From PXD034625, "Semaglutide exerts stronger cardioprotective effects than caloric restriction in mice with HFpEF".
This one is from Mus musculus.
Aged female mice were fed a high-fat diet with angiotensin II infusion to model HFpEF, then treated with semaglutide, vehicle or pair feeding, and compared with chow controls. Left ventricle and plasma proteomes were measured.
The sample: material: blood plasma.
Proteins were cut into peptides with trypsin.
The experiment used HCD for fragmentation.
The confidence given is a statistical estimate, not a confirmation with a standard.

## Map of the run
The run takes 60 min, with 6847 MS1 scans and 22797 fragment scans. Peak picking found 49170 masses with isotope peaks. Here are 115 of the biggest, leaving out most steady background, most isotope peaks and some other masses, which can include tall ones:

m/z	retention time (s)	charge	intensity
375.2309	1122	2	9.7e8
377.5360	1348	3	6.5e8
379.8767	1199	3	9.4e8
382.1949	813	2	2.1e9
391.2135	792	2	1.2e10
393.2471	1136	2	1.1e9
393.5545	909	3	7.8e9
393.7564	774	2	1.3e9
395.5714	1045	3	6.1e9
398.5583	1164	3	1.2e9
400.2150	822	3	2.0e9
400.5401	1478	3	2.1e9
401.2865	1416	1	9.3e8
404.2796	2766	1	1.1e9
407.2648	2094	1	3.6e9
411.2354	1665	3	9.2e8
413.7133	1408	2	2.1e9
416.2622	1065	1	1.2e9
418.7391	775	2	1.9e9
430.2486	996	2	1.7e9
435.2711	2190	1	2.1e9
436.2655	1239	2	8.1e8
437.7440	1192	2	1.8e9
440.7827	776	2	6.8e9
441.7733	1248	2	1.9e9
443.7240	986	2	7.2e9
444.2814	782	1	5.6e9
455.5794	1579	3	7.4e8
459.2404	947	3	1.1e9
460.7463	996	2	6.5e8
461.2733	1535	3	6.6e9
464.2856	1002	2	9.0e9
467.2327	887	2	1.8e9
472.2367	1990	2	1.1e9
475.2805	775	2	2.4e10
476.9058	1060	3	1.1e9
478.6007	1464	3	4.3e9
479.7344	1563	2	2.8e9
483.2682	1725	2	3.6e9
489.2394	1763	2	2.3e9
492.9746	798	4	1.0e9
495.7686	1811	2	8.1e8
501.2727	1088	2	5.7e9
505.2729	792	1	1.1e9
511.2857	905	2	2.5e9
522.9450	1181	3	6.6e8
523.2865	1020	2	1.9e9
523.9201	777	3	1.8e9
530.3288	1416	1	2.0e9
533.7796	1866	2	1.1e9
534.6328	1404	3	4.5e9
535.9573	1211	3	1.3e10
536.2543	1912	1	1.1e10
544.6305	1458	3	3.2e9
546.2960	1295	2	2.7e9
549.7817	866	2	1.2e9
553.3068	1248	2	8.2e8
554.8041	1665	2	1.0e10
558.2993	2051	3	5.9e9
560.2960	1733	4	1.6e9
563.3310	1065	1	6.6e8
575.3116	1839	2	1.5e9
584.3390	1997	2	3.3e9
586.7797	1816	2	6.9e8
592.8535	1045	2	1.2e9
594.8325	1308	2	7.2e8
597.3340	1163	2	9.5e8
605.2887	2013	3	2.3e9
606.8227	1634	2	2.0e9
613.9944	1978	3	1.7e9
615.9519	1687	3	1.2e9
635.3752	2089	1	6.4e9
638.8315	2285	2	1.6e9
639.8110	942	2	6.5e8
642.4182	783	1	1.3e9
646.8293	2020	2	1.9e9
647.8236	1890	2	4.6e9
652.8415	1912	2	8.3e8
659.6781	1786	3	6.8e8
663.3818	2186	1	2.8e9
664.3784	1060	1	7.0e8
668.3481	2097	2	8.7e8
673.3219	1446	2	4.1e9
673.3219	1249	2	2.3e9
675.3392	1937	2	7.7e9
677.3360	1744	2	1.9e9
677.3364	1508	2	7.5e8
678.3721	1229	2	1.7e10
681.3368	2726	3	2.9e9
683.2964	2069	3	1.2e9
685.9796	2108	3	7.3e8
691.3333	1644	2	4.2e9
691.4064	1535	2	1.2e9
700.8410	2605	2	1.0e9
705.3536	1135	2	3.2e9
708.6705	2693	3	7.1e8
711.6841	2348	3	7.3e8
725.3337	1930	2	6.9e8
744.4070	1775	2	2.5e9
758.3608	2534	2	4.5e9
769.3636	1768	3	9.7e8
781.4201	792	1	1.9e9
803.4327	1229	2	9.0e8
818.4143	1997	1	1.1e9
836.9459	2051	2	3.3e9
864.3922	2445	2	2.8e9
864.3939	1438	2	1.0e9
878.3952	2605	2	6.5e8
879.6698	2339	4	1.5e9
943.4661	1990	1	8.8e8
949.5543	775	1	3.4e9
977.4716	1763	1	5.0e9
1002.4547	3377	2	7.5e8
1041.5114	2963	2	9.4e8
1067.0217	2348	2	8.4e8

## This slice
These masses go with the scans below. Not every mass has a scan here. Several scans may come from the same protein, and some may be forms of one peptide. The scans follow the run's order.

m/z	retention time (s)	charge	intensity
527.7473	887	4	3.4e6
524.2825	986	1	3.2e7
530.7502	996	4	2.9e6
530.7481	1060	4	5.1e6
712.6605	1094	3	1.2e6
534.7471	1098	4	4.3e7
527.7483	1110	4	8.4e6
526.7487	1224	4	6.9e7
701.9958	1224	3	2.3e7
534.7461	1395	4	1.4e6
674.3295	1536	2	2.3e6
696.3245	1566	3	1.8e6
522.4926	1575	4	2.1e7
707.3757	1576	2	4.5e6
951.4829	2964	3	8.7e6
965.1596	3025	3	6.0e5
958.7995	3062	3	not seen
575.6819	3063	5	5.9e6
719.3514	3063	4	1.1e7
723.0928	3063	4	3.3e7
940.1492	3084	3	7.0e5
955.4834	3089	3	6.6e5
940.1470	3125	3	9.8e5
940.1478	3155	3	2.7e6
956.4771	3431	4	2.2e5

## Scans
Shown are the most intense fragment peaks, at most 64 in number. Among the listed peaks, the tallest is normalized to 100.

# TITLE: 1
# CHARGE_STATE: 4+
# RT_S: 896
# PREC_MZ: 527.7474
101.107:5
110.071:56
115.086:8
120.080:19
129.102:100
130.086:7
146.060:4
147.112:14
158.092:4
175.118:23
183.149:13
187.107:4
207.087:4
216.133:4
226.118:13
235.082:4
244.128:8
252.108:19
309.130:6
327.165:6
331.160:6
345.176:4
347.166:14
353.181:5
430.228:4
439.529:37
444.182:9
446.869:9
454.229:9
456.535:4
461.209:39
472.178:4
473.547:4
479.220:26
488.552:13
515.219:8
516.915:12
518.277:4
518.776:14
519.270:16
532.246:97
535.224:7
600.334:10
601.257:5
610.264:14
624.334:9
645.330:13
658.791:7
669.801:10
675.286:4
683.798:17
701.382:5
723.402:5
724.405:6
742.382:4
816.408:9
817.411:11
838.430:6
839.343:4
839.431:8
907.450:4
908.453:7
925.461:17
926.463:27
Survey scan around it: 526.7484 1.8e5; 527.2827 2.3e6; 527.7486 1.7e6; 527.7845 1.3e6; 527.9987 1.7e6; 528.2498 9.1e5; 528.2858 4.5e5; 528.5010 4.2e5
Peaks accounted for:
101.107  immonium K
110.071  immonium H
120.080  immonium F
158.092  y(1)-NH3
175.118  y(1)
216.133  int. KD-CO
235.082  b(2)-NH3
244.128  int. KD
252.108  b(2)
309.130  b(3)
347.166  y(3)
444.182  y(4)-NH3
461.209  y(4)
488.552  b(12)(3+)
515.219  y(5)-NH3
532.246  y(5)
535.224  b(5)
601.257  b(10)-H2O(2+)
610.264  b(10)(2+)
645.330  y(6)
675.286  b(11)-NH3(2+)
683.798  b(11)(2+)
742.382  y(7)
839.343  b(7)
Rank 1: HNGPENW(kyn)HKDFPIANGDR
Match confidence: 85%
Source protein: Carbonic anhydrase 2 (Ca2, P00920)

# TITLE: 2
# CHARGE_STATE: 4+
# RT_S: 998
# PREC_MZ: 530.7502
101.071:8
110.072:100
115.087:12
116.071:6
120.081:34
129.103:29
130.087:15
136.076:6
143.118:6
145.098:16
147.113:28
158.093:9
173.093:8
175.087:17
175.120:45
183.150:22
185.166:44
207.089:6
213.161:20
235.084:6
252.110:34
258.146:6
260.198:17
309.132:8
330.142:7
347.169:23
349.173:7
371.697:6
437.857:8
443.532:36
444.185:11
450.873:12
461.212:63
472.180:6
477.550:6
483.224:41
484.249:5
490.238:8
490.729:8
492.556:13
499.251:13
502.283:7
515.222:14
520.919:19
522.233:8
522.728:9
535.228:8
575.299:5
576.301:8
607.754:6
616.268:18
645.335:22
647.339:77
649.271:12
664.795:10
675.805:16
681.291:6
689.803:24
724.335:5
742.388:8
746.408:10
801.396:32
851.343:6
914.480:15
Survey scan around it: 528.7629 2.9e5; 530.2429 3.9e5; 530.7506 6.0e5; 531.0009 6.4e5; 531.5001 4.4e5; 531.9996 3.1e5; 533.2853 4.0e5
Compared with scan 1, the neutral mass is about 12.01 Da heavier. The peaks in common include scan 1's b(2), b(3), b(5), y(1), y(3), y(4), y(6) and y(7). Shifted by that mass, divided by the ion's charge: that scan's b(7) to 851.343, b(10)(2+) to 616.268, b(11)(2+) to 689.803, b(12)(3+) to 492.556.
Peaks accounted for:
110.072  immonium H
120.081  immonium F
158.093  y(1)-NH3
175.120  y(1)
235.084  b(2)-NH3
252.110  b(2)
309.132  b(3)
330.142  b(8)(3+)
347.169  y(3)
371.697  y(7)(2+)
444.185  y(4)-NH3
461.212  y(4)
492.556  b(12)(3+)
515.222  y(5)-NH3
535.228  b(5)
607.754  b(10)-NH3(2+)
616.268  b(10)(2+)
645.335  y(6)
649.271  b(6)
681.291  b(11)-NH3(2+)
689.803  b(11)(2+)
742.388  y(7)
851.343  b(7)
Rank 1: HNGPENW(ox)HKDFPIANGDR
Match confidence: 85%
Source protein: Carbonic anhydrase 2 (Ca2, P00920)

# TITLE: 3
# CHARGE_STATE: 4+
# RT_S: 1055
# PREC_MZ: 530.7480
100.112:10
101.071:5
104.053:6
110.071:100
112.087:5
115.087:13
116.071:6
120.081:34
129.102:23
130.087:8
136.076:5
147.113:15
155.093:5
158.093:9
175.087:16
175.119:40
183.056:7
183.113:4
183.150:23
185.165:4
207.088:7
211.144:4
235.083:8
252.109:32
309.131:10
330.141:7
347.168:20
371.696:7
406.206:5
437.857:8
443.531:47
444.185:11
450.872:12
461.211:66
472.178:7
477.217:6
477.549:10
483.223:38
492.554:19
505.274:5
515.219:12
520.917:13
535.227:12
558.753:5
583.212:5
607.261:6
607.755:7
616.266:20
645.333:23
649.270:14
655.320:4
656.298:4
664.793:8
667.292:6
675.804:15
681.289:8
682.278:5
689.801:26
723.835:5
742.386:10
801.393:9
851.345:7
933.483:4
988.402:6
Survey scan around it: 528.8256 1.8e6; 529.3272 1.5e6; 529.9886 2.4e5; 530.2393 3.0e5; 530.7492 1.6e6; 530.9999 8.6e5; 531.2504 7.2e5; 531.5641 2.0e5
The same precursor as scan 2. The peaks in common include scan 2's b(11)(2+), b(12)(3+), y(1), y(3), y(4), y(6), y(7) and y(7)(2+).
Peaks accounted for:
110.071  immonium H
112.087  immonium R-NH3
120.081  immonium F
158.093  y(1)-NH3
175.119  y(1)
183.150  int. PI-CO
211.144  int. PI
235.083  b(2)-NH3
252.109  b(2)
309.131  b(3)
330.141  b(8)(3+)
347.168  y(3)
371.696  y(7)(2+)
444.185  y(4)-NH3
461.211  y(4)
492.554  b(12)(3+)
515.219  y(5)-NH3
535.227  b(5)
558.753  b(9)(2+)
607.261  b(10)-H2O(2+)
607.755  b(10)-NH3(2+)
616.266  b(10)(2+)
645.333  y(6)
649.270  b(6)
681.289  b(11)-NH3(2+)
689.801  b(11)(2+)
742.386  y(7)
851.345  b(7)
988.402  b(8)
Rank 1: HNGPENW(ox)HKDFPIANGDR
Match confidence: 85%
Source protein: Carbonic anhydrase 2 (Ca2, P00920)

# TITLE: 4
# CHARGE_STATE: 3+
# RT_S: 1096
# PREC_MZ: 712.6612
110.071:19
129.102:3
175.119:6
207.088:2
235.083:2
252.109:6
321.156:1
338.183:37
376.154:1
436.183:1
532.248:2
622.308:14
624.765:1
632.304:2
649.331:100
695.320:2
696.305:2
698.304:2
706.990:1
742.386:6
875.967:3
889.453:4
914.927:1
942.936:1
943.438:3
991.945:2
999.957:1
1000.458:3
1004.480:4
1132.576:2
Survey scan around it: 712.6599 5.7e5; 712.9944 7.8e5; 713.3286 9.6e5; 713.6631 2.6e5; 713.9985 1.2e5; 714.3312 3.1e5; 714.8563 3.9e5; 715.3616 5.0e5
Peaks accounted for:
110.071  immonium H
175.119  y(1)
235.083  b(2)-NH3
252.109  b(2)
532.248  y(5)
706.990  precursor-NH3(3+)
742.386  y(7)
889.453  y(8)
942.936  y(16)(2+)
999.957  y(17)(2+)
1004.480  y(9)
1132.576  y(10)
Rank 1: HNGPENW(diox)HKDFPIANGDR
Match confidence: 35%
Source protein: Carbonic anhydrase 2 (Ca2, P00920), if the peptide is right

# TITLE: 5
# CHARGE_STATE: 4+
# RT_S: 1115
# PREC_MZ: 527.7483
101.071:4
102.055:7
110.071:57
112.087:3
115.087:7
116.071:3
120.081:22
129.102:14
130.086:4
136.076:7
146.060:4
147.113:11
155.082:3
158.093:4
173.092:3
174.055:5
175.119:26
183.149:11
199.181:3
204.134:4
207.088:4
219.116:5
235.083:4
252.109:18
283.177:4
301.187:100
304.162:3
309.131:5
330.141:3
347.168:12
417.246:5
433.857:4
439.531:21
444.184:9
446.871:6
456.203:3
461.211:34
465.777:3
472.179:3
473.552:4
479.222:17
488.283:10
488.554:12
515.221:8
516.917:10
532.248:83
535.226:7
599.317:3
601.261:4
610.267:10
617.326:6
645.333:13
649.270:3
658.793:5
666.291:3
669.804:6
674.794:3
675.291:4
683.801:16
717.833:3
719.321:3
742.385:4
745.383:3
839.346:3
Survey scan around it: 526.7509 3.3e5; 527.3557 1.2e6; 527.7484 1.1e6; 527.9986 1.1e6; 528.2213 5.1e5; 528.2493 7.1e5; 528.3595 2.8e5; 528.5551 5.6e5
Same precursor as scan 1, but 4 min later. The peaks in common include scan 1's b(11)(2+), b(12)(3+), y(1), y(3), y(4), y(5), y(6) and y(7).
Peaks accounted for:
102.055  immonium E
110.071  immonium H
112.087  immonium R-NH3
120.081  immonium F
155.082  int. GP
158.093  y(1)-NH3
175.119  y(1)
235.083  b(2)-NH3
252.109  b(2)
309.131  b(3)
330.141  y(3)-NH3
347.168  y(3)
444.184  y(4)-NH3
456.203  b(11)(3+)
461.211  y(4)
488.554  b(12)(3+)
515.221  y(5)-NH3
532.248  y(5)
535.226  b(5)
601.261  b(10)-H2O(2+)
610.267  b(10)(2+)
645.333  y(6)
649.270  b(6)
674.794  b(11)-H2O(2+)
675.291  b(11)-NH3(2+)
683.801  b(11)(2+)
742.385  y(7)
839.346  b(7)
Rank 1: HNGPENW(kyn)HKDFPIANGDR
Match confidence: 90%
Source protein: Carbonic anhydrase 2 (Ca2, P00920)

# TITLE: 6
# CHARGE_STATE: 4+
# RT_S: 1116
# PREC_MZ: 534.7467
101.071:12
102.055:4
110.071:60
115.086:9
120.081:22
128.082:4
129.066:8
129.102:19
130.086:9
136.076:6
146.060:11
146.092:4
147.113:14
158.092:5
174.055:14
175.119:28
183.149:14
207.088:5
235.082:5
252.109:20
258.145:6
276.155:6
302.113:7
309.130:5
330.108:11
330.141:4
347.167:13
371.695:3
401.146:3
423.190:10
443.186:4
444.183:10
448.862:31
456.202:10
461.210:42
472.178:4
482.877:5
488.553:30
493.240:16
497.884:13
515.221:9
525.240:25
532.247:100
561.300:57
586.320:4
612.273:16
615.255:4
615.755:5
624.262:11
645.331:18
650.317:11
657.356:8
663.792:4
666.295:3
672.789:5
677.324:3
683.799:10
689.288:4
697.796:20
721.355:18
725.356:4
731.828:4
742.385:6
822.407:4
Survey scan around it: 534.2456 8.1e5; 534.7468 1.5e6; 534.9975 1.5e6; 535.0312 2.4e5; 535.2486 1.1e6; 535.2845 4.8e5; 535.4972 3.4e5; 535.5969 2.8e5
Compared with scan 2, this peptide measures about 15.99 Da heavier. Recurring here: scan 2's b(2), b(3), y(1), y(3), y(4), y(6), y(7) and y(7)(2+). Moved by the same mass, divided by the ion's charge: that scan's b(10)(2+) to 624.262, b(11)(2+) to 697.796, b(12)(3+) to 497.884.
Peaks accounted for:
102.055  immonium E
110.071  immonium H
120.081  immonium F
158.092  y(1)-NH3
175.119  y(1)
235.082  b(2)-NH3
252.109  b(2)
309.130  b(3)
330.141  y(3)-NH3
347.167  y(3)
371.695  y(7)(2+)
444.183  y(4)-NH3
461.210  y(4)
497.884  b(12)(3+)
515.221  y(5)-NH3
532.247  y(5)
615.255  b(10)-H2O(2+)
615.755  b(10)-H2O(2+) M+1
624.262  b(10)(2+)
645.331  y(6)
689.288  b(11)-NH3(2+)
697.796  b(11)(2+)
725.356  y(7)-NH3
742.385  y(7)
Rank 1: HNGPENW(diox)HKDFPIANGDR
Match confidence: 80%
Source protein: Carbonic anhydrase 2 (Ca2, P00920), if the peptide is right

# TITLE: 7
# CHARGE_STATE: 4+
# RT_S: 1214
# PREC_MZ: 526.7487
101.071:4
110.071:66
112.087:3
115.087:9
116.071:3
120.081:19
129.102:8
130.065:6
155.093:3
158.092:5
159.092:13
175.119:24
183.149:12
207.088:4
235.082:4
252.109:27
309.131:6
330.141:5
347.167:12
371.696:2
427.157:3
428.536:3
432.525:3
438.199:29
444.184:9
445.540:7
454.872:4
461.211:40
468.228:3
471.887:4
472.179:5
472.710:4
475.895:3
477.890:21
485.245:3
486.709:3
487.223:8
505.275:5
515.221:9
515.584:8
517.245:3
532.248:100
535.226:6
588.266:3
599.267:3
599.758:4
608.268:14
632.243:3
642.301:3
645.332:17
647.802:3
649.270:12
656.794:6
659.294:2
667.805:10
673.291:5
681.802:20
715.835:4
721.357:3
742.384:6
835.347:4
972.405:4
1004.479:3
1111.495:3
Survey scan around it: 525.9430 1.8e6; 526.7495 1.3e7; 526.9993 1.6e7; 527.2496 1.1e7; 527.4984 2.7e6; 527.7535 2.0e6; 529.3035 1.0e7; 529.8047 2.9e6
Compared with scan 1, this peptide measures about 3.99 Da lighter. Recurring here: that scan's b(3), b(5), y(1), y(3), y(4), y(5), y(6) and y(7). Shifted by that mass, divided by the ion's charge: scan 1's b(7) to 835.347, b(10)(2+) to 608.268, b(11)(2+) to 681.802, b(12)(3+) to 487.223.
Peaks accounted for:
110.071  immonium H
112.087  immonium R-NH3
120.081  immonium F
158.092  y(1)-NH3
159.092  immonium W
175.119  y(1)
235.082  b(2)-NH3
252.109  b(2)
309.131  b(3)
330.141  y(3)-NH3
347.167  y(3)
371.696  y(7)(2+)
444.184  y(4)-NH3
454.872  b(11)(3+)
461.211  y(4)
486.709  b(8)(2+)
487.223  b(12)(3+)
515.221  y(5)-NH3
532.248  y(5)
535.226  b(5)
599.267  b(10)-H2O(2+)
599.758  b(10)-NH3(2+)
608.268  b(10)(2+)
632.243  b(6)-NH3
645.332  y(6)
649.270  b(6)
673.291  b(11)-NH3(2+)
681.802  b(11)(2+)
742.384  y(7)
835.347  b(7)
972.405  b(8)
1004.479  y(9)
Rank 1: HNGPENWHKDFPIANGDR
Match confidence: 99%
Source protein: Carbonic anhydrase 2 (Ca2, P00920)

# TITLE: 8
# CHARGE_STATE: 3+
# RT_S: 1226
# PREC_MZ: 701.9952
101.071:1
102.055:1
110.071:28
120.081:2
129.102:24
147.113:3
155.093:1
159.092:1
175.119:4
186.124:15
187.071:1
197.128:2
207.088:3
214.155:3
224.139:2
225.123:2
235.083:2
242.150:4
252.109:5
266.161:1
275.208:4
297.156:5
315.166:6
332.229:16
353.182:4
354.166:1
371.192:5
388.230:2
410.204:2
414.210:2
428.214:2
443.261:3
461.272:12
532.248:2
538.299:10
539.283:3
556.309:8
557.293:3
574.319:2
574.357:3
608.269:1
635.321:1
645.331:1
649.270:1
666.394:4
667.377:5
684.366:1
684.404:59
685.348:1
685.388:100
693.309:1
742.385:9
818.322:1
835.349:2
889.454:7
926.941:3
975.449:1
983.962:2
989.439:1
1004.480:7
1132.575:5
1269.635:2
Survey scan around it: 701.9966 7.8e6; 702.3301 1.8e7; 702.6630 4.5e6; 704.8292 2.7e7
Same neutral mass as scan 7, in a different charge state and at about the same time. The peaks in common include that scan's b(6), b(7), b(10)(2+), y(1), y(5), y(6), y(7) and y(9).
Peaks accounted for:
102.055  immonium E
110.071  immonium H
120.081  immonium F
159.092  immonium W
175.119  y(1)
235.083  b(2)-NH3
252.109  b(2)
532.248  y(5)
608.269  b(10)(2+)
635.321  y(11)(2+)
645.331  y(6)
649.270  b(6)
742.385  y(7)
818.322  b(7)-NH3
835.349  b(7)
889.454  y(8)
926.941  y(16)(2+)
975.449  y(17)-NH3(2+)
983.962  y(17)(2+)
1004.480  y(9)
1132.575  y(10)
1269.635  y(11)
Rank 1: HNGPENWHKDFPIANGDR
Match confidence: 99%
Source protein: Carbonic anhydrase 2 (Ca2, P00920)

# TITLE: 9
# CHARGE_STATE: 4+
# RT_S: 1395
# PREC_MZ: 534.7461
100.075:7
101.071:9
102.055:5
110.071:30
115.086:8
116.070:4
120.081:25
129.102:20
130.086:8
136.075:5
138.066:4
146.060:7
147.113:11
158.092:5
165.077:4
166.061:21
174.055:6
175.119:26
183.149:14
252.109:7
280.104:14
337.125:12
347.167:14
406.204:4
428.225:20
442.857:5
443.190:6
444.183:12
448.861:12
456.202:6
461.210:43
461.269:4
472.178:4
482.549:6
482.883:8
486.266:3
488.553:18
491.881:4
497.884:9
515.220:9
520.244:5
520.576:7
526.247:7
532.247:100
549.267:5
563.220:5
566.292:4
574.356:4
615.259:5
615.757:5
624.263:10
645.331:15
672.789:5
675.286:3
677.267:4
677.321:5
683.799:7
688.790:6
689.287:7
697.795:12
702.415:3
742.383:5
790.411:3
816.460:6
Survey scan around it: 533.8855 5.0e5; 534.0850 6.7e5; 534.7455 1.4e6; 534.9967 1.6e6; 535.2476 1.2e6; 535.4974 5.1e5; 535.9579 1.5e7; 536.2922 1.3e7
Peaks accounted for:
102.055  immonium E
110.071  immonium H
120.081  immonium F
158.092  y(1)-NH3
175.119  y(1)
252.109  b(2)
347.167  y(3)
444.183  y(4)-NH3
461.210  y(4)
497.884  b(12)(3+)
515.220  y(5)-NH3
532.247  y(5)
615.259  b(10)-H2O(2+)
615.757  b(10)-H2O(2+) M+1
624.263  b(10)(2+)
645.331  y(6)
688.790  b(11)-H2O(2+)
689.287  b(11)-NH3(2+)
697.795  b(11)(2+)
742.383  y(7)
Rank 1: HNGPENW(diox)HKDFPIANGDR
Match confidence: 35%
Source protein: Carbonic anhydrase 2 (Ca2, P00920), if the peptide is right

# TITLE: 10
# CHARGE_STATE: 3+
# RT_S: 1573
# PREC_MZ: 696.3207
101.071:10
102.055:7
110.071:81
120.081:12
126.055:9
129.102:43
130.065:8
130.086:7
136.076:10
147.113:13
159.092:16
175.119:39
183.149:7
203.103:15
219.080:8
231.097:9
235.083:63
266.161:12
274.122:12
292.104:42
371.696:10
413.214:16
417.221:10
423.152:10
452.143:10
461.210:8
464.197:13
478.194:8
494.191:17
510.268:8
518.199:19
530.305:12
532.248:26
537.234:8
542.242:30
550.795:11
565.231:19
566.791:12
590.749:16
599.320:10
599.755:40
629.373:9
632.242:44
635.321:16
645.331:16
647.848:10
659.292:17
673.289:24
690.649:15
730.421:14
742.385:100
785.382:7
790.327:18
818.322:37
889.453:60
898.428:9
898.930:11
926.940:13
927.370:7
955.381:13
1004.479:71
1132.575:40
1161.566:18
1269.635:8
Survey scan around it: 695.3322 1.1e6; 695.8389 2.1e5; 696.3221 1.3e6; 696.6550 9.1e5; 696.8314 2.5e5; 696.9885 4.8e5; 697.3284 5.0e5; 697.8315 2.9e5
Relative to scan 8, this peptide measures about 17.02 Da lighter. The peaks in common include that scan's y(6), y(7), y(8), y(9), y(10), y(11), y(11)(2+) and y(16)(2+). Moved by the same mass, divided by the ion's charge: scan 8's b(2) to 235.083, b(6) to 632.242, b(7) to 818.322, b(10)(2+) to 599.755.
Peaks accounted for:
102.055  immonium E
110.071  immonium H
120.081  immonium F
159.092  immonium W
175.119  y(1)
235.083  b(2)
266.161  int. HK
292.104  b(3)
371.696  y(7)(2+)
461.210  y(4)
478.194  b(8)(2+)
518.199  b(5)
532.248  y(5)
542.242  b(9)(2+)
566.791  y(10)(2+)
590.749  b(10)-H2O(2+)
599.755  b(10)(2+)
632.242  b(6)
635.321  y(11)(2+)
645.331  y(6)
673.289  b(11)(2+)
690.649  precursor-NH3(3+)
742.385  y(7)
785.382  y(13)(2+)
790.327  a(7)
818.322  b(7)
889.453  y(8)
898.428  y(15)(2+)
898.930  y(15)(2+) M+1
926.940  y(16)(2+)
955.381  b(8)
1004.479  y(9)
1132.575  y(10)
1269.635  y(11)
Rank 1: HN(-nh3)GPENWHKDFPIANGDR
Match confidence: 75%
Source protein: Carbonic anhydrase 2 (Ca2, P00920), if the peptide is right

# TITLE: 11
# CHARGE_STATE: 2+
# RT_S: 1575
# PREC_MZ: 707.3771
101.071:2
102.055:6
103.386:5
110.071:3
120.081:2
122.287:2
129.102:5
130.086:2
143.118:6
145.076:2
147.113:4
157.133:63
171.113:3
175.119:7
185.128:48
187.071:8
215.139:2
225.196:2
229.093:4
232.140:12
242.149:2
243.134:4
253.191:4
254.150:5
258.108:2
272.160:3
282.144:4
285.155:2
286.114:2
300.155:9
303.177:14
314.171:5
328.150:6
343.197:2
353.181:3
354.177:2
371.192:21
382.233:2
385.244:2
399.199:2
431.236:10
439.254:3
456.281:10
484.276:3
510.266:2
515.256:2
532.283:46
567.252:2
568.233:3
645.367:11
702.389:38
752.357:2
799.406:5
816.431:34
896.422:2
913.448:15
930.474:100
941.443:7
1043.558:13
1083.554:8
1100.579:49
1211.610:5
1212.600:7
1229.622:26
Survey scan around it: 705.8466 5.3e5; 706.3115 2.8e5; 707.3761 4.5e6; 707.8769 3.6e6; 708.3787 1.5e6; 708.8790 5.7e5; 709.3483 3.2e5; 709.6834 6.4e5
Peaks accounted for:
101.071  immonium Q
102.055  immonium E
143.118  int. GI-CO
157.133  a(2)
171.113  int. GI
175.119  y(1)
185.128  b(2)
187.071  int. EG
215.139  int. IT
229.093  int. NN
232.140  y(2)
243.134  int. LE
254.150  int. GIT-H2O
272.160  int. GIT
282.144  int. LEG-H2O
285.155  int. GIN
286.114  int. NNG
300.155  int. LEG
303.177  y(3)
314.171  b(3)
343.197  a(4)
353.181  b(4)-H2O
371.192  b(4)
399.199  int. GINN
431.236  y(4)
456.281  a(5)
484.276  b(5)
515.256  y(5)-NH3
532.283  y(5)
645.367  y(6)
702.389  y(7)
752.357  b(8)-NH3
799.406  y(8)-NH3
816.431  y(8)
913.448  y(9)-NH3
930.474  y(9)
1043.558  y(10)
1083.554  y(11)-NH3
1100.579  y(11)
1211.610  y(12)-H2O
1212.600  y(12)-NH3
1229.622  y(12)
Rank 1: ALEGINNGITQAGR
Match confidence: 99%
Source protein: Suprabasin (Sbsn, Q8CIT9)

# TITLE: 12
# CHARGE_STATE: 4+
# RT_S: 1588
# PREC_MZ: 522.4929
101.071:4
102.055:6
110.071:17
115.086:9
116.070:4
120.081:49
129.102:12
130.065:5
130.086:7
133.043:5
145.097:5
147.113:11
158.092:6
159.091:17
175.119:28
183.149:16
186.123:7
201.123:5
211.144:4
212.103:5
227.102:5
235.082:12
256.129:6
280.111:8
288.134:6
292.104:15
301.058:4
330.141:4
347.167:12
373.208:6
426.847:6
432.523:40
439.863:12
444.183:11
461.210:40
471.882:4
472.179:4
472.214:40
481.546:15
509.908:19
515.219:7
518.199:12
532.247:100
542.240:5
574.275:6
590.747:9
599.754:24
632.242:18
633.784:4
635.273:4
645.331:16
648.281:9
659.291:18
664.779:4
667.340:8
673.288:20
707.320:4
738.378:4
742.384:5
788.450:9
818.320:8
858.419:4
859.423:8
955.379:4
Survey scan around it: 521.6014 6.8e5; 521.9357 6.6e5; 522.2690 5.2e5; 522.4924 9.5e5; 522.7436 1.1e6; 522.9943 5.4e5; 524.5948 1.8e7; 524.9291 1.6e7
Compared with scan 8, this peptide measures about 17.02 Da lighter. Shared peaks include scan 8's y(1), y(5), y(6) and y(7). Shifted by that mass, divided by the ion's charge: scan 8's b(2) to 235.082, b(6) to 632.242, b(7) to 818.320, b(10)(2+) to 599.754.
Peaks accounted for:
102.055  immonium E
110.071  immonium H
120.081  immonium F
158.092  y(1)-NH3
159.091  immonium W
175.119  y(1)
183.149  int. PI-CO
211.144  int. PI
227.102  int. PE
235.082  b(2)
292.104  b(3)
330.141  y(3)-NH3
347.167  y(3)
444.183  y(4)-NH3
461.210  y(4)
481.546  b(12)(3+)
515.219  y(5)-NH3
518.199  b(5)
532.247  y(5)
542.240  b(9)(2+)
590.747  b(10)-H2O(2+)
599.754  b(10)(2+)
632.242  b(6)
645.331  y(6)
664.779  b(11)-NH3(2+)
673.288  b(11)(2+)
742.384  y(7)
818.320  b(7)
955.379  b(8)
Rank 1: HN(-nh3)GPENWHKDFPIANGDR
Match confidence: 70%
Source protein: Carbonic anhydrase 2 (Ca2, P00920), if the peptide is right

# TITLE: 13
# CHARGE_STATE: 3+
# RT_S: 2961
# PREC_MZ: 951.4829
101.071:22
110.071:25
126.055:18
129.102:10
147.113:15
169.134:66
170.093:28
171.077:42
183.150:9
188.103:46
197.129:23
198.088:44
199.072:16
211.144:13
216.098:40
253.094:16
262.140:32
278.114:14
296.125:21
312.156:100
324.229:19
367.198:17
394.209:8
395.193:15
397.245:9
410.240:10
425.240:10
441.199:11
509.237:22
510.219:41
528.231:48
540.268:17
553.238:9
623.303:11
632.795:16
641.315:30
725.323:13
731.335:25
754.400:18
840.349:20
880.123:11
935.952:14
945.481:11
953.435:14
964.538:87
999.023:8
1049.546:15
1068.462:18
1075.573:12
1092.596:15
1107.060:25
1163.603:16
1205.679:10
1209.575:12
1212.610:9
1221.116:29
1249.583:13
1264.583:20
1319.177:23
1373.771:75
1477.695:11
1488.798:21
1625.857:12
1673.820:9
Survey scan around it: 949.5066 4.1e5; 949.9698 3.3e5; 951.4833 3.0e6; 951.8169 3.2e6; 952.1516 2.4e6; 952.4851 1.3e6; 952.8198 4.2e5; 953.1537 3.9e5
Peaks accounted for: no assignments
Rank 1: no peptide assigned

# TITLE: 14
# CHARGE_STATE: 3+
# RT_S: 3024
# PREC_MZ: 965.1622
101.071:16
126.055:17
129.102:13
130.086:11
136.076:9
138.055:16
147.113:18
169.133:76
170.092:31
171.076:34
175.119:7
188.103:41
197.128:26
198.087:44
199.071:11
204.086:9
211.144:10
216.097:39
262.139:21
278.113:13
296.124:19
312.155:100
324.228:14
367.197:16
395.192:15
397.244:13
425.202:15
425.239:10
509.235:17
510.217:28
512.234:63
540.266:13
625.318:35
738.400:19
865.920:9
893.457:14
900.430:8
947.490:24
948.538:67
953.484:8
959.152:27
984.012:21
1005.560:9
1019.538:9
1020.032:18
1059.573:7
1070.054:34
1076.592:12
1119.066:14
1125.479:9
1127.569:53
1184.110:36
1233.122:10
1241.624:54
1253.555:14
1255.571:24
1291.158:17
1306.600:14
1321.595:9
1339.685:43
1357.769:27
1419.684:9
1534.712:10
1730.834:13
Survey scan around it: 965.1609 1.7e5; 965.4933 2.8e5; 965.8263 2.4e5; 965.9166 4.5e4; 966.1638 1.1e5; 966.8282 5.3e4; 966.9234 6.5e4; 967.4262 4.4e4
Peaks accounted for:
101.071  a(1)
129.102  y(1)-H2O
130.086  y(1)-NH3
136.076  immonium Y
147.113  y(1)
169.133  int. PV-CO
188.103  a(2)
197.128  int. PV
198.087  b(2)-H2O
199.071  b(2)-NH3
211.144  int. PL
216.097  b(2)
262.139  y(2)
296.124  b(3)-NH3
312.155  int. PVD
324.228  int. PLL
395.192  b(4)-NH3
425.202  y(3)
425.239  int. PVDI
509.235  b(5)-H2O
510.217  b(5)-NH3
512.234  y(4)
540.266  int. PVDID
625.318  y(5)
738.400  y(6)
893.457  y(24)(3+)
900.430  b(17)-H2O(2+)
948.538  y(8)
959.152  precursor-H2O(3+)
984.012  y(17)(2+)
1019.538  y(18)(2+)
1020.032  y(18)(2+) M+1
1059.573  y(9)-NH3
1070.054  y(19)(2+)
1076.592  y(9)
1127.569  y(20)(2+)
1184.110  y(21)(2+)
1241.624  y(22)(2+)
1291.158  y(23)(2+)
1339.685  y(24)(2+)
1357.769  y(12)
Rank 1: QSPVDIDTATAQH(cam)DPALQPLLISYDK
Match confidence: 65%
Source protein: Carbonic anhydrase 2 (Ca2, P00920), if the peptide is right

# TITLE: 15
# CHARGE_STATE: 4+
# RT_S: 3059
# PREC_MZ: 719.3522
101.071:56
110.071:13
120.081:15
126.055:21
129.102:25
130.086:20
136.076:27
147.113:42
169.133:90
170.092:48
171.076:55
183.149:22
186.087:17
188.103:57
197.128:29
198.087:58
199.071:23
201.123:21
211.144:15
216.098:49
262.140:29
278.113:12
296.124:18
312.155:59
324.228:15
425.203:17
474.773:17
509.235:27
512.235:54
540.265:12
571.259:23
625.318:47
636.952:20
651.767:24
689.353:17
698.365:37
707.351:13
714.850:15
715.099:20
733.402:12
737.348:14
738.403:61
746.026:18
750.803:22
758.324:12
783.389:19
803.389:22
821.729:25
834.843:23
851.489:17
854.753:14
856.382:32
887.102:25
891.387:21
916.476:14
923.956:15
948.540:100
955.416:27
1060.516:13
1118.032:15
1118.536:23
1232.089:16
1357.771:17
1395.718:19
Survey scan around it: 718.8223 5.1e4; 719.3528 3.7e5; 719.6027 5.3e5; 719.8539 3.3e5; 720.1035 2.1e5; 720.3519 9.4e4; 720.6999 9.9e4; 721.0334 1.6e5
Peaks accounted for:
101.071  a(1)
110.071  immonium H
129.102  y(1)-H2O
130.086  y(1)-NH3
136.076  immonium Y
147.113  y(1)
169.133  int. PV-CO
183.149  int. PL-CO
188.103  a(2)
197.128  int. PV
198.087  b(2)-H2O
199.071  b(2)-NH3
201.123  int. IS
211.144  int. PL
216.098  b(2)
262.140  y(2)
296.124  b(3)-NH3
312.155  int. PVD
324.228  int. PLL
425.203  y(3)
474.773  y(8)(2+)
509.235  b(5)-H2O
512.235  y(4)
540.265  int. PVDID
625.318  y(5)
707.351  y(19)(3+)
714.850  precursor-H2O(4+)
715.099  precursor-NH3(4+)
737.348  b(7)-H2O
738.403  y(6)
750.803  b(14)-NH3(2+)
783.389  y(21)(3+)
821.729  y(22)(3+)
834.843  b(16)-NH3(2+)
851.489  y(7)
854.753  y(23)(3+)
887.102  y(24)(3+)
891.387  b(17)-NH3(2+)
923.956  y(16)(2+)
948.540  y(8)
955.416  b(18)-NH3(2+)
1060.516  y(19)(2+)
1118.032  y(20)(2+)
1118.536  y(20)(2+) M+1
1232.089  y(22)(2+)
1357.771  y(12)
Rank 1: QSPVDIDTATAQHDPALQPLLISYDK plus a calcium ion in place of two protons (+37.947 Da), site not determined
Match confidence: 90%
Source protein: Carbonic anhydrase 2 (Ca2, P00920)

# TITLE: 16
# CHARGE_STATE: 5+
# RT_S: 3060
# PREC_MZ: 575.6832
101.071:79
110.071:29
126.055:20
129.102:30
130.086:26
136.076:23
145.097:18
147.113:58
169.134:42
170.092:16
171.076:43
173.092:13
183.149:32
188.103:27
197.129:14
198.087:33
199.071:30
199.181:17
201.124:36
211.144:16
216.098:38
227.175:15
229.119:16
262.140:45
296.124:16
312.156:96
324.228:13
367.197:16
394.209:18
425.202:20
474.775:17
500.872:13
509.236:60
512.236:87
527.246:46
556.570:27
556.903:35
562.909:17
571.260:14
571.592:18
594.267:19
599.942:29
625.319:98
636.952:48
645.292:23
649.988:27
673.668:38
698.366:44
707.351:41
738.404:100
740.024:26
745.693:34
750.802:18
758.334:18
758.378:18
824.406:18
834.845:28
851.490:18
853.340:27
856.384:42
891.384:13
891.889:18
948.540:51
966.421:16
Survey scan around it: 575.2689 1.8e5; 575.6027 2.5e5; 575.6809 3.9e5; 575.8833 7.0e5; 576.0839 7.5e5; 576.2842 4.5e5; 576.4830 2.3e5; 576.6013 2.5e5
The same neutral mass as scan 15, at another charge and at about the same time. The peaks in common include that scan's y(3), y(4), y(5), y(6), y(7), y(8), y(8)(2+) and y(19)(3+).
Peaks accounted for:
101.071  a(1)
110.071  immonium H
129.102  y(1)-H2O
130.086  y(1)-NH3
136.076  immonium Y
145.097  int. TA-CO
147.113  y(1)
169.134  int. PV-CO
173.092  int. TA
183.149  int. PL-CO
188.103  a(2)
197.129  int. PV
198.087  b(2)-H2O
199.071  b(2)-NH3
199.181  int. LL-CO
201.124  int. IS
211.144  int. PL
216.098  b(2)
227.175  int. LL
229.119  int. DI
262.140  y(2)
296.124  b(3)-NH3
312.156  int. PVD
324.228  int. PLL
394.209  b(4)-H2O
425.202  y(3)
474.775  y(8)(2+)
509.236  b(5)-H2O
512.236  y(4)
527.246  b(5)
625.319  y(5)
649.988  y(17)(3+)
673.668  y(18)(3+)
707.351  y(19)(3+)
738.404  y(6)
745.693  y(20)(3+)
750.802  b(14)-NH3(2+)
824.406  y(14)(2+)
834.845  b(16)-NH3(2+)
851.490  y(7)
891.384  b(17)-NH3(2+)
891.889  b(17)-NH3(2+) M+1
948.540  y(8)
Rank 1: QSPVDIDTATAQHDPALQPLLISYDK with a calcium ion in place of two protons (+37.947 Da) (unlocalised)
Match confidence: 90%
Source protein: Carbonic anhydrase 2 (Ca2, P00920)

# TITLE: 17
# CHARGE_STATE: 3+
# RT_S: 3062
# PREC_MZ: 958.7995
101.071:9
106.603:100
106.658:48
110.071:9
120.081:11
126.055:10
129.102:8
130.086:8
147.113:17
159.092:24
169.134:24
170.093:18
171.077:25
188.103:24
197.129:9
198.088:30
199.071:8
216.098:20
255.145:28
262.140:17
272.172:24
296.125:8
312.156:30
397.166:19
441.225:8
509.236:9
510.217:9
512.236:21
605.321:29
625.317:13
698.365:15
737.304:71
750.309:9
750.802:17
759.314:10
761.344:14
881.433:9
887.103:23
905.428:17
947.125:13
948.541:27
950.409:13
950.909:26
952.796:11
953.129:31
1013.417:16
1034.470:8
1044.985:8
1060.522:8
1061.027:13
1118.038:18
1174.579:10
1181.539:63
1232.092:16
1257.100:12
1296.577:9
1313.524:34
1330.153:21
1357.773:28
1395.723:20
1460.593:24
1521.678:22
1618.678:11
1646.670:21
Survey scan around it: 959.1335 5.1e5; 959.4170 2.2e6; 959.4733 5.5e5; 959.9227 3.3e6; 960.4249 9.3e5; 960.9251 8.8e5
Peaks accounted for:
101.071  a(1)
110.071  immonium H
129.102  y(1)-H2O
130.086  y(1)-NH3
147.113  y(1)
188.103  a(2)
198.088  b(2)-H2O
199.071  b(2)-NH3
216.098  b(2)
262.140  y(2)
296.125  b(3)-NH3
312.156  int. PVD
509.236  b(5)-H2O
510.217  b(5)-NH3
512.236  y(4)
625.317  y(5)
750.309  b(14)-H2O(2+)
750.802  b(14)-NH3(2+)
759.314  b(14)(2+)
887.103  y(24)(3+)
948.541  y(8)
952.796  precursor-H2O(3+)
953.129  precursor-NH3(3+)
1060.522  y(19)(2+)
1061.027  y(19)(2+) M+1
1118.038  y(20)(2+)
1174.579  y(21)(2+)
1232.092  y(22)(2+)
1330.153  y(24)(2+)
1357.773  y(12)
Rank 1: QSPVDIDTATAQHDPALQPLLISYDK and a calcium ion in place of two protons (+37.947 Da), position not fixed by the fragments
Match confidence: 40%
Source protein: Carbonic anhydrase 2 (Ca2, P00920), if the peptide is right

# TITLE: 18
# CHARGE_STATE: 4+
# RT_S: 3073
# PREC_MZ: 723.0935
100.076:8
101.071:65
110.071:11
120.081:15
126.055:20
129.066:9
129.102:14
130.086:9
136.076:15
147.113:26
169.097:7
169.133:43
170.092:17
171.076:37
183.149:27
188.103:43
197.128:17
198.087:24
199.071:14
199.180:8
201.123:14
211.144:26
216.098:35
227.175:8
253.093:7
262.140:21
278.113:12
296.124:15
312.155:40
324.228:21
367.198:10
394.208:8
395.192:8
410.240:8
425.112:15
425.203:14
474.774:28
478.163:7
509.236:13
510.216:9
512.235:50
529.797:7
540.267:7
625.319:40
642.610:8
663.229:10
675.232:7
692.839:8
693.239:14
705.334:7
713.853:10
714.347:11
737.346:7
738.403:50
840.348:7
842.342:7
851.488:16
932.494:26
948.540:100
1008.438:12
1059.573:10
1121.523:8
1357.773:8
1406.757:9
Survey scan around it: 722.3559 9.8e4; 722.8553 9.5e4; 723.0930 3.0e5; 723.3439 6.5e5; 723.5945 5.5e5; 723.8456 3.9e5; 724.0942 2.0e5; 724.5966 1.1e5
Peaks accounted for:
101.071  a(1)
110.071  immonium H
129.102  y(1)-H2O
130.086  y(1)-NH3
136.076  immonium Y
147.113  y(1)
169.097  int. PA
169.133  int. PV-CO
183.149  int. PL-CO
188.103  a(2)
197.128  int. PV
198.087  b(2)-H2O
199.071  b(2)-NH3
199.180  int. LL-CO
201.123  int. IS
211.144  int. PL
216.098  b(2)
227.175  int. LL
253.093  int. HD
262.140  y(2)
296.124  b(3)-NH3
324.228  int. PLL
394.208  b(4)-H2O
395.192  b(4)-NH3
410.240  int. PALQ
425.203  y(3)
474.774  y(8)(2+)
512.235  y(4)
529.797  y(9)-H2O(2+)
625.319  y(5)
675.232  b(6)-H2O
693.239  b(6)
738.403  y(6)
851.488  y(7)
948.540  y(8)
1059.573  y(9)-NH3
1357.773  y(12)
Rank 1: QSPVDIDTATAQHDPALQPLLISYDK and an iron(III) ion in place of three protons (+52.911 Da), position not fixed by the fragments
Match confidence: 40%
Source protein: Carbonic anhydrase 2 (Ca2, P00920), if the peptide is right

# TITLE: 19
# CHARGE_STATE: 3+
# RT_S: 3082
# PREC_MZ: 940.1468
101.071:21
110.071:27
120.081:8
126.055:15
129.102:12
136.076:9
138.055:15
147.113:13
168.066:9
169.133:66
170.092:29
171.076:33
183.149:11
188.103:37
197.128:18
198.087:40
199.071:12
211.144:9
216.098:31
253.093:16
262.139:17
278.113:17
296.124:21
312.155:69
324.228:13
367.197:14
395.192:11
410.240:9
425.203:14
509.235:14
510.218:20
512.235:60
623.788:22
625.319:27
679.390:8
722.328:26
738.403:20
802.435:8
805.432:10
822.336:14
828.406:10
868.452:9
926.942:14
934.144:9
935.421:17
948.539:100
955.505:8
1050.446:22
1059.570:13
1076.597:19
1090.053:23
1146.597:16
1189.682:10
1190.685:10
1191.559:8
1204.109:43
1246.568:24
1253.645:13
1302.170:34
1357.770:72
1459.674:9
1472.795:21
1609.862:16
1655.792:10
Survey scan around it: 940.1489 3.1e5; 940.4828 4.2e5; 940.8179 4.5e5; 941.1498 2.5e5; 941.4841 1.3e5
Compared with scan 16, the neutral mass is about 55.96 Da lighter. Shared peaks include scan 16's b(2), y(1), y(2), y(3), y(4), y(5), y(6) and y(8).
Peaks accounted for:
101.071  a(1)
110.071  immonium H
129.102  y(1)-H2O
136.076  immonium Y
147.113  y(1)
169.133  int. PV-CO
183.149  int. PL-CO
188.103  a(2)
197.128  int. PV
198.087  b(2)-H2O
199.071  b(2)-NH3
211.144  int. PL
216.098  b(2)
253.093  int. HD
262.139  y(2)
296.124  b(3)-NH3
312.155  int. PVD
324.228  int. PLL
395.192  b(4)-NH3
410.240  int. PALQ
425.203  y(3)
509.235  b(5)-H2O
510.218  b(5)-NH3
512.235  y(4)
625.319  y(5)
679.390  y(12)(2+)
722.328  b(14)-H2O(2+)
738.403  y(6)
805.432  y(14)(2+)
868.452  y(24)(3+)
926.942  b(18)-H2O(2+)
934.144  precursor-H2O(3+)
948.539  y(8)
955.505  y(17)(2+)
1059.570  y(9)-NH3
1076.597  y(9)
1090.053  y(20)(2+)
1146.597  y(21)(2+)
1189.682  y(10)
1190.685  y(10) M+1
1191.559  b(12)-H2O
1204.109  y(22)(2+)
1253.645  y(23)(2+)
1302.170  y(24)(2+)
1357.770  y(12)
1472.795  y(13)
1609.862  y(14)
Rank 1: QSPVDID(-h2o)TATAQHDPALQPLLISYDK
Match confidence: 60%
Alternative assignments: QSPVDIDT(-h2o)ATAQHDPALQPLLISYDK - 25%
Source protein: Carbonic anhydrase 2 (Ca2, P00920)

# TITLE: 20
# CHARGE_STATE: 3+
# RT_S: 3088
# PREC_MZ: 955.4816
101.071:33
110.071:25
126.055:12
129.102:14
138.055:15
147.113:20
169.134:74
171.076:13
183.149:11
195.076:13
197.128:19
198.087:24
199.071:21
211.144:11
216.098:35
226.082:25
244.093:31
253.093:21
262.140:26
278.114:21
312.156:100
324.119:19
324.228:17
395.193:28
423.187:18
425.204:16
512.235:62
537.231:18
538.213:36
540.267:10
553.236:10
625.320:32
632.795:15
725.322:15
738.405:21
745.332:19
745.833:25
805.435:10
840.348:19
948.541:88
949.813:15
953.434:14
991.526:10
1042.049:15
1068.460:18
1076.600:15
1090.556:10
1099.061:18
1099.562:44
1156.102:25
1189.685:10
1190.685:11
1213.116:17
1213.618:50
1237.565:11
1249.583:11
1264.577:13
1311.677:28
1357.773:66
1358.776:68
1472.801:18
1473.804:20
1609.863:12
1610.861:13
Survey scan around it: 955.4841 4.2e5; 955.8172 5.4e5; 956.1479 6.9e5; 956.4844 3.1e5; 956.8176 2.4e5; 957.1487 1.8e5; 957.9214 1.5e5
Compared with scan 16, this peptide measures about 9.96 Da lighter. The peaks in common include that scan's y(1), y(2), y(3), y(4), y(5), y(6) and y(8).
Peaks accounted for:
101.071  a(1)
110.071  immonium H
129.102  y(1)-H2O
147.113  y(1)
169.134  int. PV-CO
183.149  int. PL-CO
197.128  int. PV
211.144  int. PL
216.098  a(2)
226.082  b(2)-H2O
244.093  b(2)
253.093  int. HD
262.140  y(2)
312.156  int. S(fo)PV
324.119  b(3)-NH3
324.228  int. PLL
423.187  b(4)-NH3
425.204  y(3)
512.235  y(4)
537.231  b(5)-H2O
538.213  b(5)-NH3
540.267  int. PVDID
625.320  y(5)
738.405  y(6)
745.332  b(14)-H2O(2+)
745.833  b(14)-H2O(2+) M+1
805.435  y(14)(2+)
948.541  y(8)
949.813  precursor-NH3(3+)
1076.600  y(9)
1090.556  y(20)-NH3(2+)
1099.061  y(20)(2+)
1099.562  y(20)(2+) M+1
1189.685  y(10)
1190.685  y(10) M+1
1213.116  y(22)(2+)
1237.565  b(12)-H2O
1357.773  y(12)
1358.776  y(12) M+1
1472.801  y(13)
1473.804  y(13) M+1
1609.863  y(14)
1610.861  y(14) M+1
Rank 1: QS(fo)PVDIDTATAQHDPALQPLLISYDK
Match confidence: 75%
Alternative assignments: (fo)-QSPVDIDTATAQHDPALQPLLISYDK - 5%
Source protein: Carbonic anhydrase 2 (Ca2, P00920)

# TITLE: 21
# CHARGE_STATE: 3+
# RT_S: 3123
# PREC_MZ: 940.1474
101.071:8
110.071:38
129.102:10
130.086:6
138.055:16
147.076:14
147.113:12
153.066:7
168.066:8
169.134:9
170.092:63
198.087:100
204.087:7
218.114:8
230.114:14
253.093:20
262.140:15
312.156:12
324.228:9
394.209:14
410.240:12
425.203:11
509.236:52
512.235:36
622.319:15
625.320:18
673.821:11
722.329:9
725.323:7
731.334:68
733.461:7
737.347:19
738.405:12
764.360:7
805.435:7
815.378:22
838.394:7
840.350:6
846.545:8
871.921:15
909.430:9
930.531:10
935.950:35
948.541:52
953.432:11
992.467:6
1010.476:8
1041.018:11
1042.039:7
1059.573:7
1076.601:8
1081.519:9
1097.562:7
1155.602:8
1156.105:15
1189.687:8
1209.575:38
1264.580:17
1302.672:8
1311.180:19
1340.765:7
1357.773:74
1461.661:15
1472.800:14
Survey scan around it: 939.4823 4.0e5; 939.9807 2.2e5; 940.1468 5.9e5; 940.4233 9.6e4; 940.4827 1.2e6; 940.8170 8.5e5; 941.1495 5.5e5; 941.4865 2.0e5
Relative to scan 16, this peptide measures about 55.96 Da lighter. The peaks in common include scan 16's y(1), y(2), y(3), y(4), y(5), y(6) and y(8).
Peaks accounted for:
101.071  a(1)
110.071  immonium H
129.102  y(1)-H2O
130.086  y(1)-NH3
147.113  y(1)
170.092  a(2)
198.087  b(2)
253.093  int. HD
262.140  y(2)
312.156  int. PVD
324.228  int. PLL
394.209  b(4)
410.240  int. PALQ
425.203  y(3)
509.236  b(5)
512.235  y(4)
622.319  b(6)
625.320  y(5)
673.821  b(13)(2+)
722.329  b(14)-H2O(2+)
731.334  b(14)(2+)
737.347  b(7)
738.405  y(6)
805.435  y(14)(2+)
815.378  b(16)(2+)
838.394  b(8)
871.921  b(17)(2+)
909.430  b(9)
930.531  y(8)-H2O
935.950  b(18)(2+)
948.541  y(8)
992.467  b(10)-H2O
1010.476  b(10)
1041.018  b(20)(2+)
1059.573  y(9)-NH3
1076.601  y(9)
1081.519  b(11)
1097.562  b(21)(2+)
1155.602  y(21)(2+)
1156.105  y(21)(2+) M+1
1189.687  y(10)
1209.575  b(12)
1302.672  y(24)-NH3(2+)
1311.180  y(24)(2+)
1357.773  y(12)
1461.661  b(14)
1472.800  y(13)
Rank 1: QS(-h2o)PVDIDTATAQHDPALQPLLISYDK
Match confidence: 50%
Alternative assignments: QSPVD(-h2o)IDTATAQHDPALQPLLISYDK - 20%; S(-h2o)QPVDIDTATAQHDPALQPLLISYDK - 5%
Source protein: Carbonic anhydrase 2 (Ca2, P00920), if the peptide is right

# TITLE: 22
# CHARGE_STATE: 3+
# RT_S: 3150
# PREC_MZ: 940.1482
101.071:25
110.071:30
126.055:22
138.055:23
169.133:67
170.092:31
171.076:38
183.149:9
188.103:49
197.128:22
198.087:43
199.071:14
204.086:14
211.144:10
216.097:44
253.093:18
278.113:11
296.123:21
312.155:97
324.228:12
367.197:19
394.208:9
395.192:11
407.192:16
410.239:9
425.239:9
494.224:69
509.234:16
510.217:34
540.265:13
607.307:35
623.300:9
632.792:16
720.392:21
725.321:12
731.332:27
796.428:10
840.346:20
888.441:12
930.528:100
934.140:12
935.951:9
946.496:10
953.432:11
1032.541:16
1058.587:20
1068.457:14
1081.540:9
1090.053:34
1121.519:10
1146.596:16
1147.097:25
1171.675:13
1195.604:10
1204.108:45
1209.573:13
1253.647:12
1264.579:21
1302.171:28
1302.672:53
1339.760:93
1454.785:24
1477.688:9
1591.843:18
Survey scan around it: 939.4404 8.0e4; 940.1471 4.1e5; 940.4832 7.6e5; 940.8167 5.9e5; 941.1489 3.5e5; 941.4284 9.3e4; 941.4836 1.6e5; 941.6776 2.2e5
Relative to scan 15, the neutral mass is about 55.96 Da lighter. Shared peaks include scan 15's b(2). Shifted by that mass, divided by the ion's charge: that scan's y(19)(2+) to 1032.541, y(20)(2+) to 1090.053, y(22)(2+) to 1204.108.
Peaks accounted for:
101.071  a(1)
110.071  immonium H
169.133  int. PV-CO
183.149  int. PL-CO
188.103  a(2)
197.128  int. PV
198.087  b(2)-H2O
199.071  b(2)-NH3
211.144  int. PL
216.097  b(2)
253.093  int. HD
296.123  b(3)-NH3
312.155  int. PVD
324.228  int. PLL
394.208  b(4)-H2O
395.192  b(4)-NH3
407.192  y(3)
410.239  int. PALQ
425.239  int. PVDI
494.224  y(4)
509.234  b(5)-H2O
510.217  b(5)-NH3
540.265  int. PVDID
607.307  y(5)
623.300  b(6)-NH3
720.392  y(6)
731.332  b(14)-H2O(2+)
796.428  y(14)(2+)
930.528  y(8)
934.140  precursor-H2O(3+)
935.951  b(18)-H2O(2+)
946.496  y(17)(2+)
1032.541  y(19)(2+)
1058.587  y(9)
1081.540  y(20)-NH3(2+)
1090.053  y(20)(2+)
1146.596  y(21)(2+)
1147.097  y(21)(2+) M+1
1171.675  y(10)
1195.604  y(22)-NH3(2+)
1204.108  y(22)(2+)
1209.573  b(12)-H2O
1253.647  y(23)(2+)
1302.171  y(24)(2+)
1302.672  y(24)(2+) M+1
1339.760  y(12)
1454.785  y(13)
1591.843  y(14)
Rank 1: QSPVDIDTATAQHDPALQPLLISYD(-h2o)K
Match confidence: 85%
Source protein: Carbonic anhydrase 2 (Ca2, P00920)

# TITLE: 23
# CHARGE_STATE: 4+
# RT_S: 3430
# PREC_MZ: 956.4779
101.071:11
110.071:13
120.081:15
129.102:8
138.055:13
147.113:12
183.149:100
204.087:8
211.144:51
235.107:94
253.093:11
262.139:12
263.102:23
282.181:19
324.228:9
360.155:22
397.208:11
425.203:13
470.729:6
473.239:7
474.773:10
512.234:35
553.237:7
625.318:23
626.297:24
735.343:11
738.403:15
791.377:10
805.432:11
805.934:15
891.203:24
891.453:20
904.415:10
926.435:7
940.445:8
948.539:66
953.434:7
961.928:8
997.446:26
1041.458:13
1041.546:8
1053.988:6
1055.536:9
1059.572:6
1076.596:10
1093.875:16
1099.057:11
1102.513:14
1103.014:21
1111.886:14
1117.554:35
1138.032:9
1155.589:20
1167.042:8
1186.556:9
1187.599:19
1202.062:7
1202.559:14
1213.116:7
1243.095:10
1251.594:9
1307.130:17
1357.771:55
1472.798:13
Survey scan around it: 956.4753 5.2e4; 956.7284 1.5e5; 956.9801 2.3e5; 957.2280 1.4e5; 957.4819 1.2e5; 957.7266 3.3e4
Relative to scan 15, the neutral mass is about 948.50 Da heavier. Shared peaks include scan 15's y(2), y(3), y(4), y(5), y(6), y(8), y(8)(2+) and y(12).
Peaks accounted for:
101.071  immonium Q
110.071  immonium H
120.081  immonium F
129.102  y(1)-H2O
147.113  y(1)
183.149  int. PI-CO
211.144  int. PI
235.107  a(2)
253.093  int. HD
262.139  y(2)
263.102  b(2)
282.181  int. PIA
324.228  int. PLL
360.155  b(3)
397.208  int. PIAN(deam)
425.203  y(3)
473.239  b(4)
474.773  y(8)(2+)
512.234  y(4)
625.318  y(5)
738.403  y(6)
805.432  y(14)(2+)
805.934  y(14)(2+) M+1
948.539  y(8)
1041.546  y(19)(2+)
1055.536  y(29)(3+)
1059.572  y(9)-NH3
1076.596  y(9)
1093.875  y(30)(3+)
1099.057  y(20)(2+)
1117.554  y(31)(3+)
1167.042  b(22)-H2O(2+)
1187.599  y(33)(3+)
1213.116  y(22)(2+)
1357.771  y(12)
1472.798  y(13)
Rank 1: DFPIAN(deam)GDRQSPVDIDTATAQHDPALQPLLISYDK
Match confidence: 85%
Source protein: Carbonic anhydrase 2 (Ca2, P00920)

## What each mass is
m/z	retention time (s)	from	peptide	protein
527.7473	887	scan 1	HNGPENW(kyn)HKDFPIANGDR	Ca2
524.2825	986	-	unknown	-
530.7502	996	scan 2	HNGPENW(ox)HKDFPIANGDR	Ca2
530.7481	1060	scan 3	HNGPENW(ox)HKDFPIANGDR	Ca2
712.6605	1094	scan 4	HNGPENW(diox)HKDFPIANGDR (only a guess)	Ca2, if the peptide is right
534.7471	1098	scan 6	HNGPENW(diox)HKDFPIANGDR (uncertain)	Ca2, if the peptide is right
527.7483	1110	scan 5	HNGPENW(kyn)HKDFPIANGDR	Ca2
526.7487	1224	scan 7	HNGPENWHKDFPIANGDR	Ca2
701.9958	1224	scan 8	HNGPENWHKDFPIANGDR	Ca2
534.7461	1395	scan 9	HNGPENW(diox)HKDFPIANGDR (only a guess)	Ca2, if the peptide is right
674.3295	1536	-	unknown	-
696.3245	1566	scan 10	HN(-nh3)GPENWHKDFPIANGDR (uncertain)	Ca2, if the peptide is right
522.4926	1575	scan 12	HN(-nh3)GPENWHKDFPIANGDR (uncertain)	Ca2, if the peptide is right
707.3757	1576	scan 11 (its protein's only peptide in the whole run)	ALEGINNGITQAGR	Sbsn (rests on one peptide)
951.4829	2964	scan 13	unknown	-
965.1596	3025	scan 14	QSPVDIDTATAQH(cam)DPALQPLLISYDK (uncertain)	Ca2, if the peptide is right
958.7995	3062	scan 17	QSPVDIDTATAQHDPALQPLLISYDK plus a calcium ion in place of two protons (+37.947 Da), site not determined (only a guess)	Ca2, if the peptide is right
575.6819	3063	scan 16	QSPVDIDTATAQHDPALQPLLISYDK with a calcium ion in place of two protons (+37.947 Da) (unlocalised)	Ca2
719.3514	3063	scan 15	QSPVDIDTATAQHDPALQPLLISYDK and a calcium ion in place of two protons (+37.947 Da), position not fixed by the fragments	Ca2
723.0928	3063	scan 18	QSPVDIDTATAQHDPALQPLLISYDK with an iron(III) ion in place of three protons (+52.911 Da); the site is not settled (only a guess)	Ca2, if the peptide is right
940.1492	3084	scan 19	QSPVDID(-h2o)TATAQHDPALQPLLISYDK (site uncertain)	Ca2
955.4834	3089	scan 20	QS(fo)PVDIDTATAQHDPALQPLLISYDK (site uncertain)	Ca2
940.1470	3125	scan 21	QS(-h2o)PVDIDTATAQHDPALQPLLISYDK (uncertain)	Ca2, if the peptide is right
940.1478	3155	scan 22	QSPVDIDTATAQHDPALQPLLISYD(-h2o)K	Ca2
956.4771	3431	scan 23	DFPIAN(deam)GDRQSPVDIDTATAQHDPALQPLLISYDK	Ca2

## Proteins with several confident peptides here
- Scans 1, 2, 3, 5, 7, 8, 15, 16, 19, 20, 22 and 23: 3 peptides of Carbonic anhydrase 2 (Ca2, P00920). These scans cover residues 10-53 of its 260 residues. Scans 4, 6, 9, 10, 12, 14, 17, 18 and 21 may belong here too.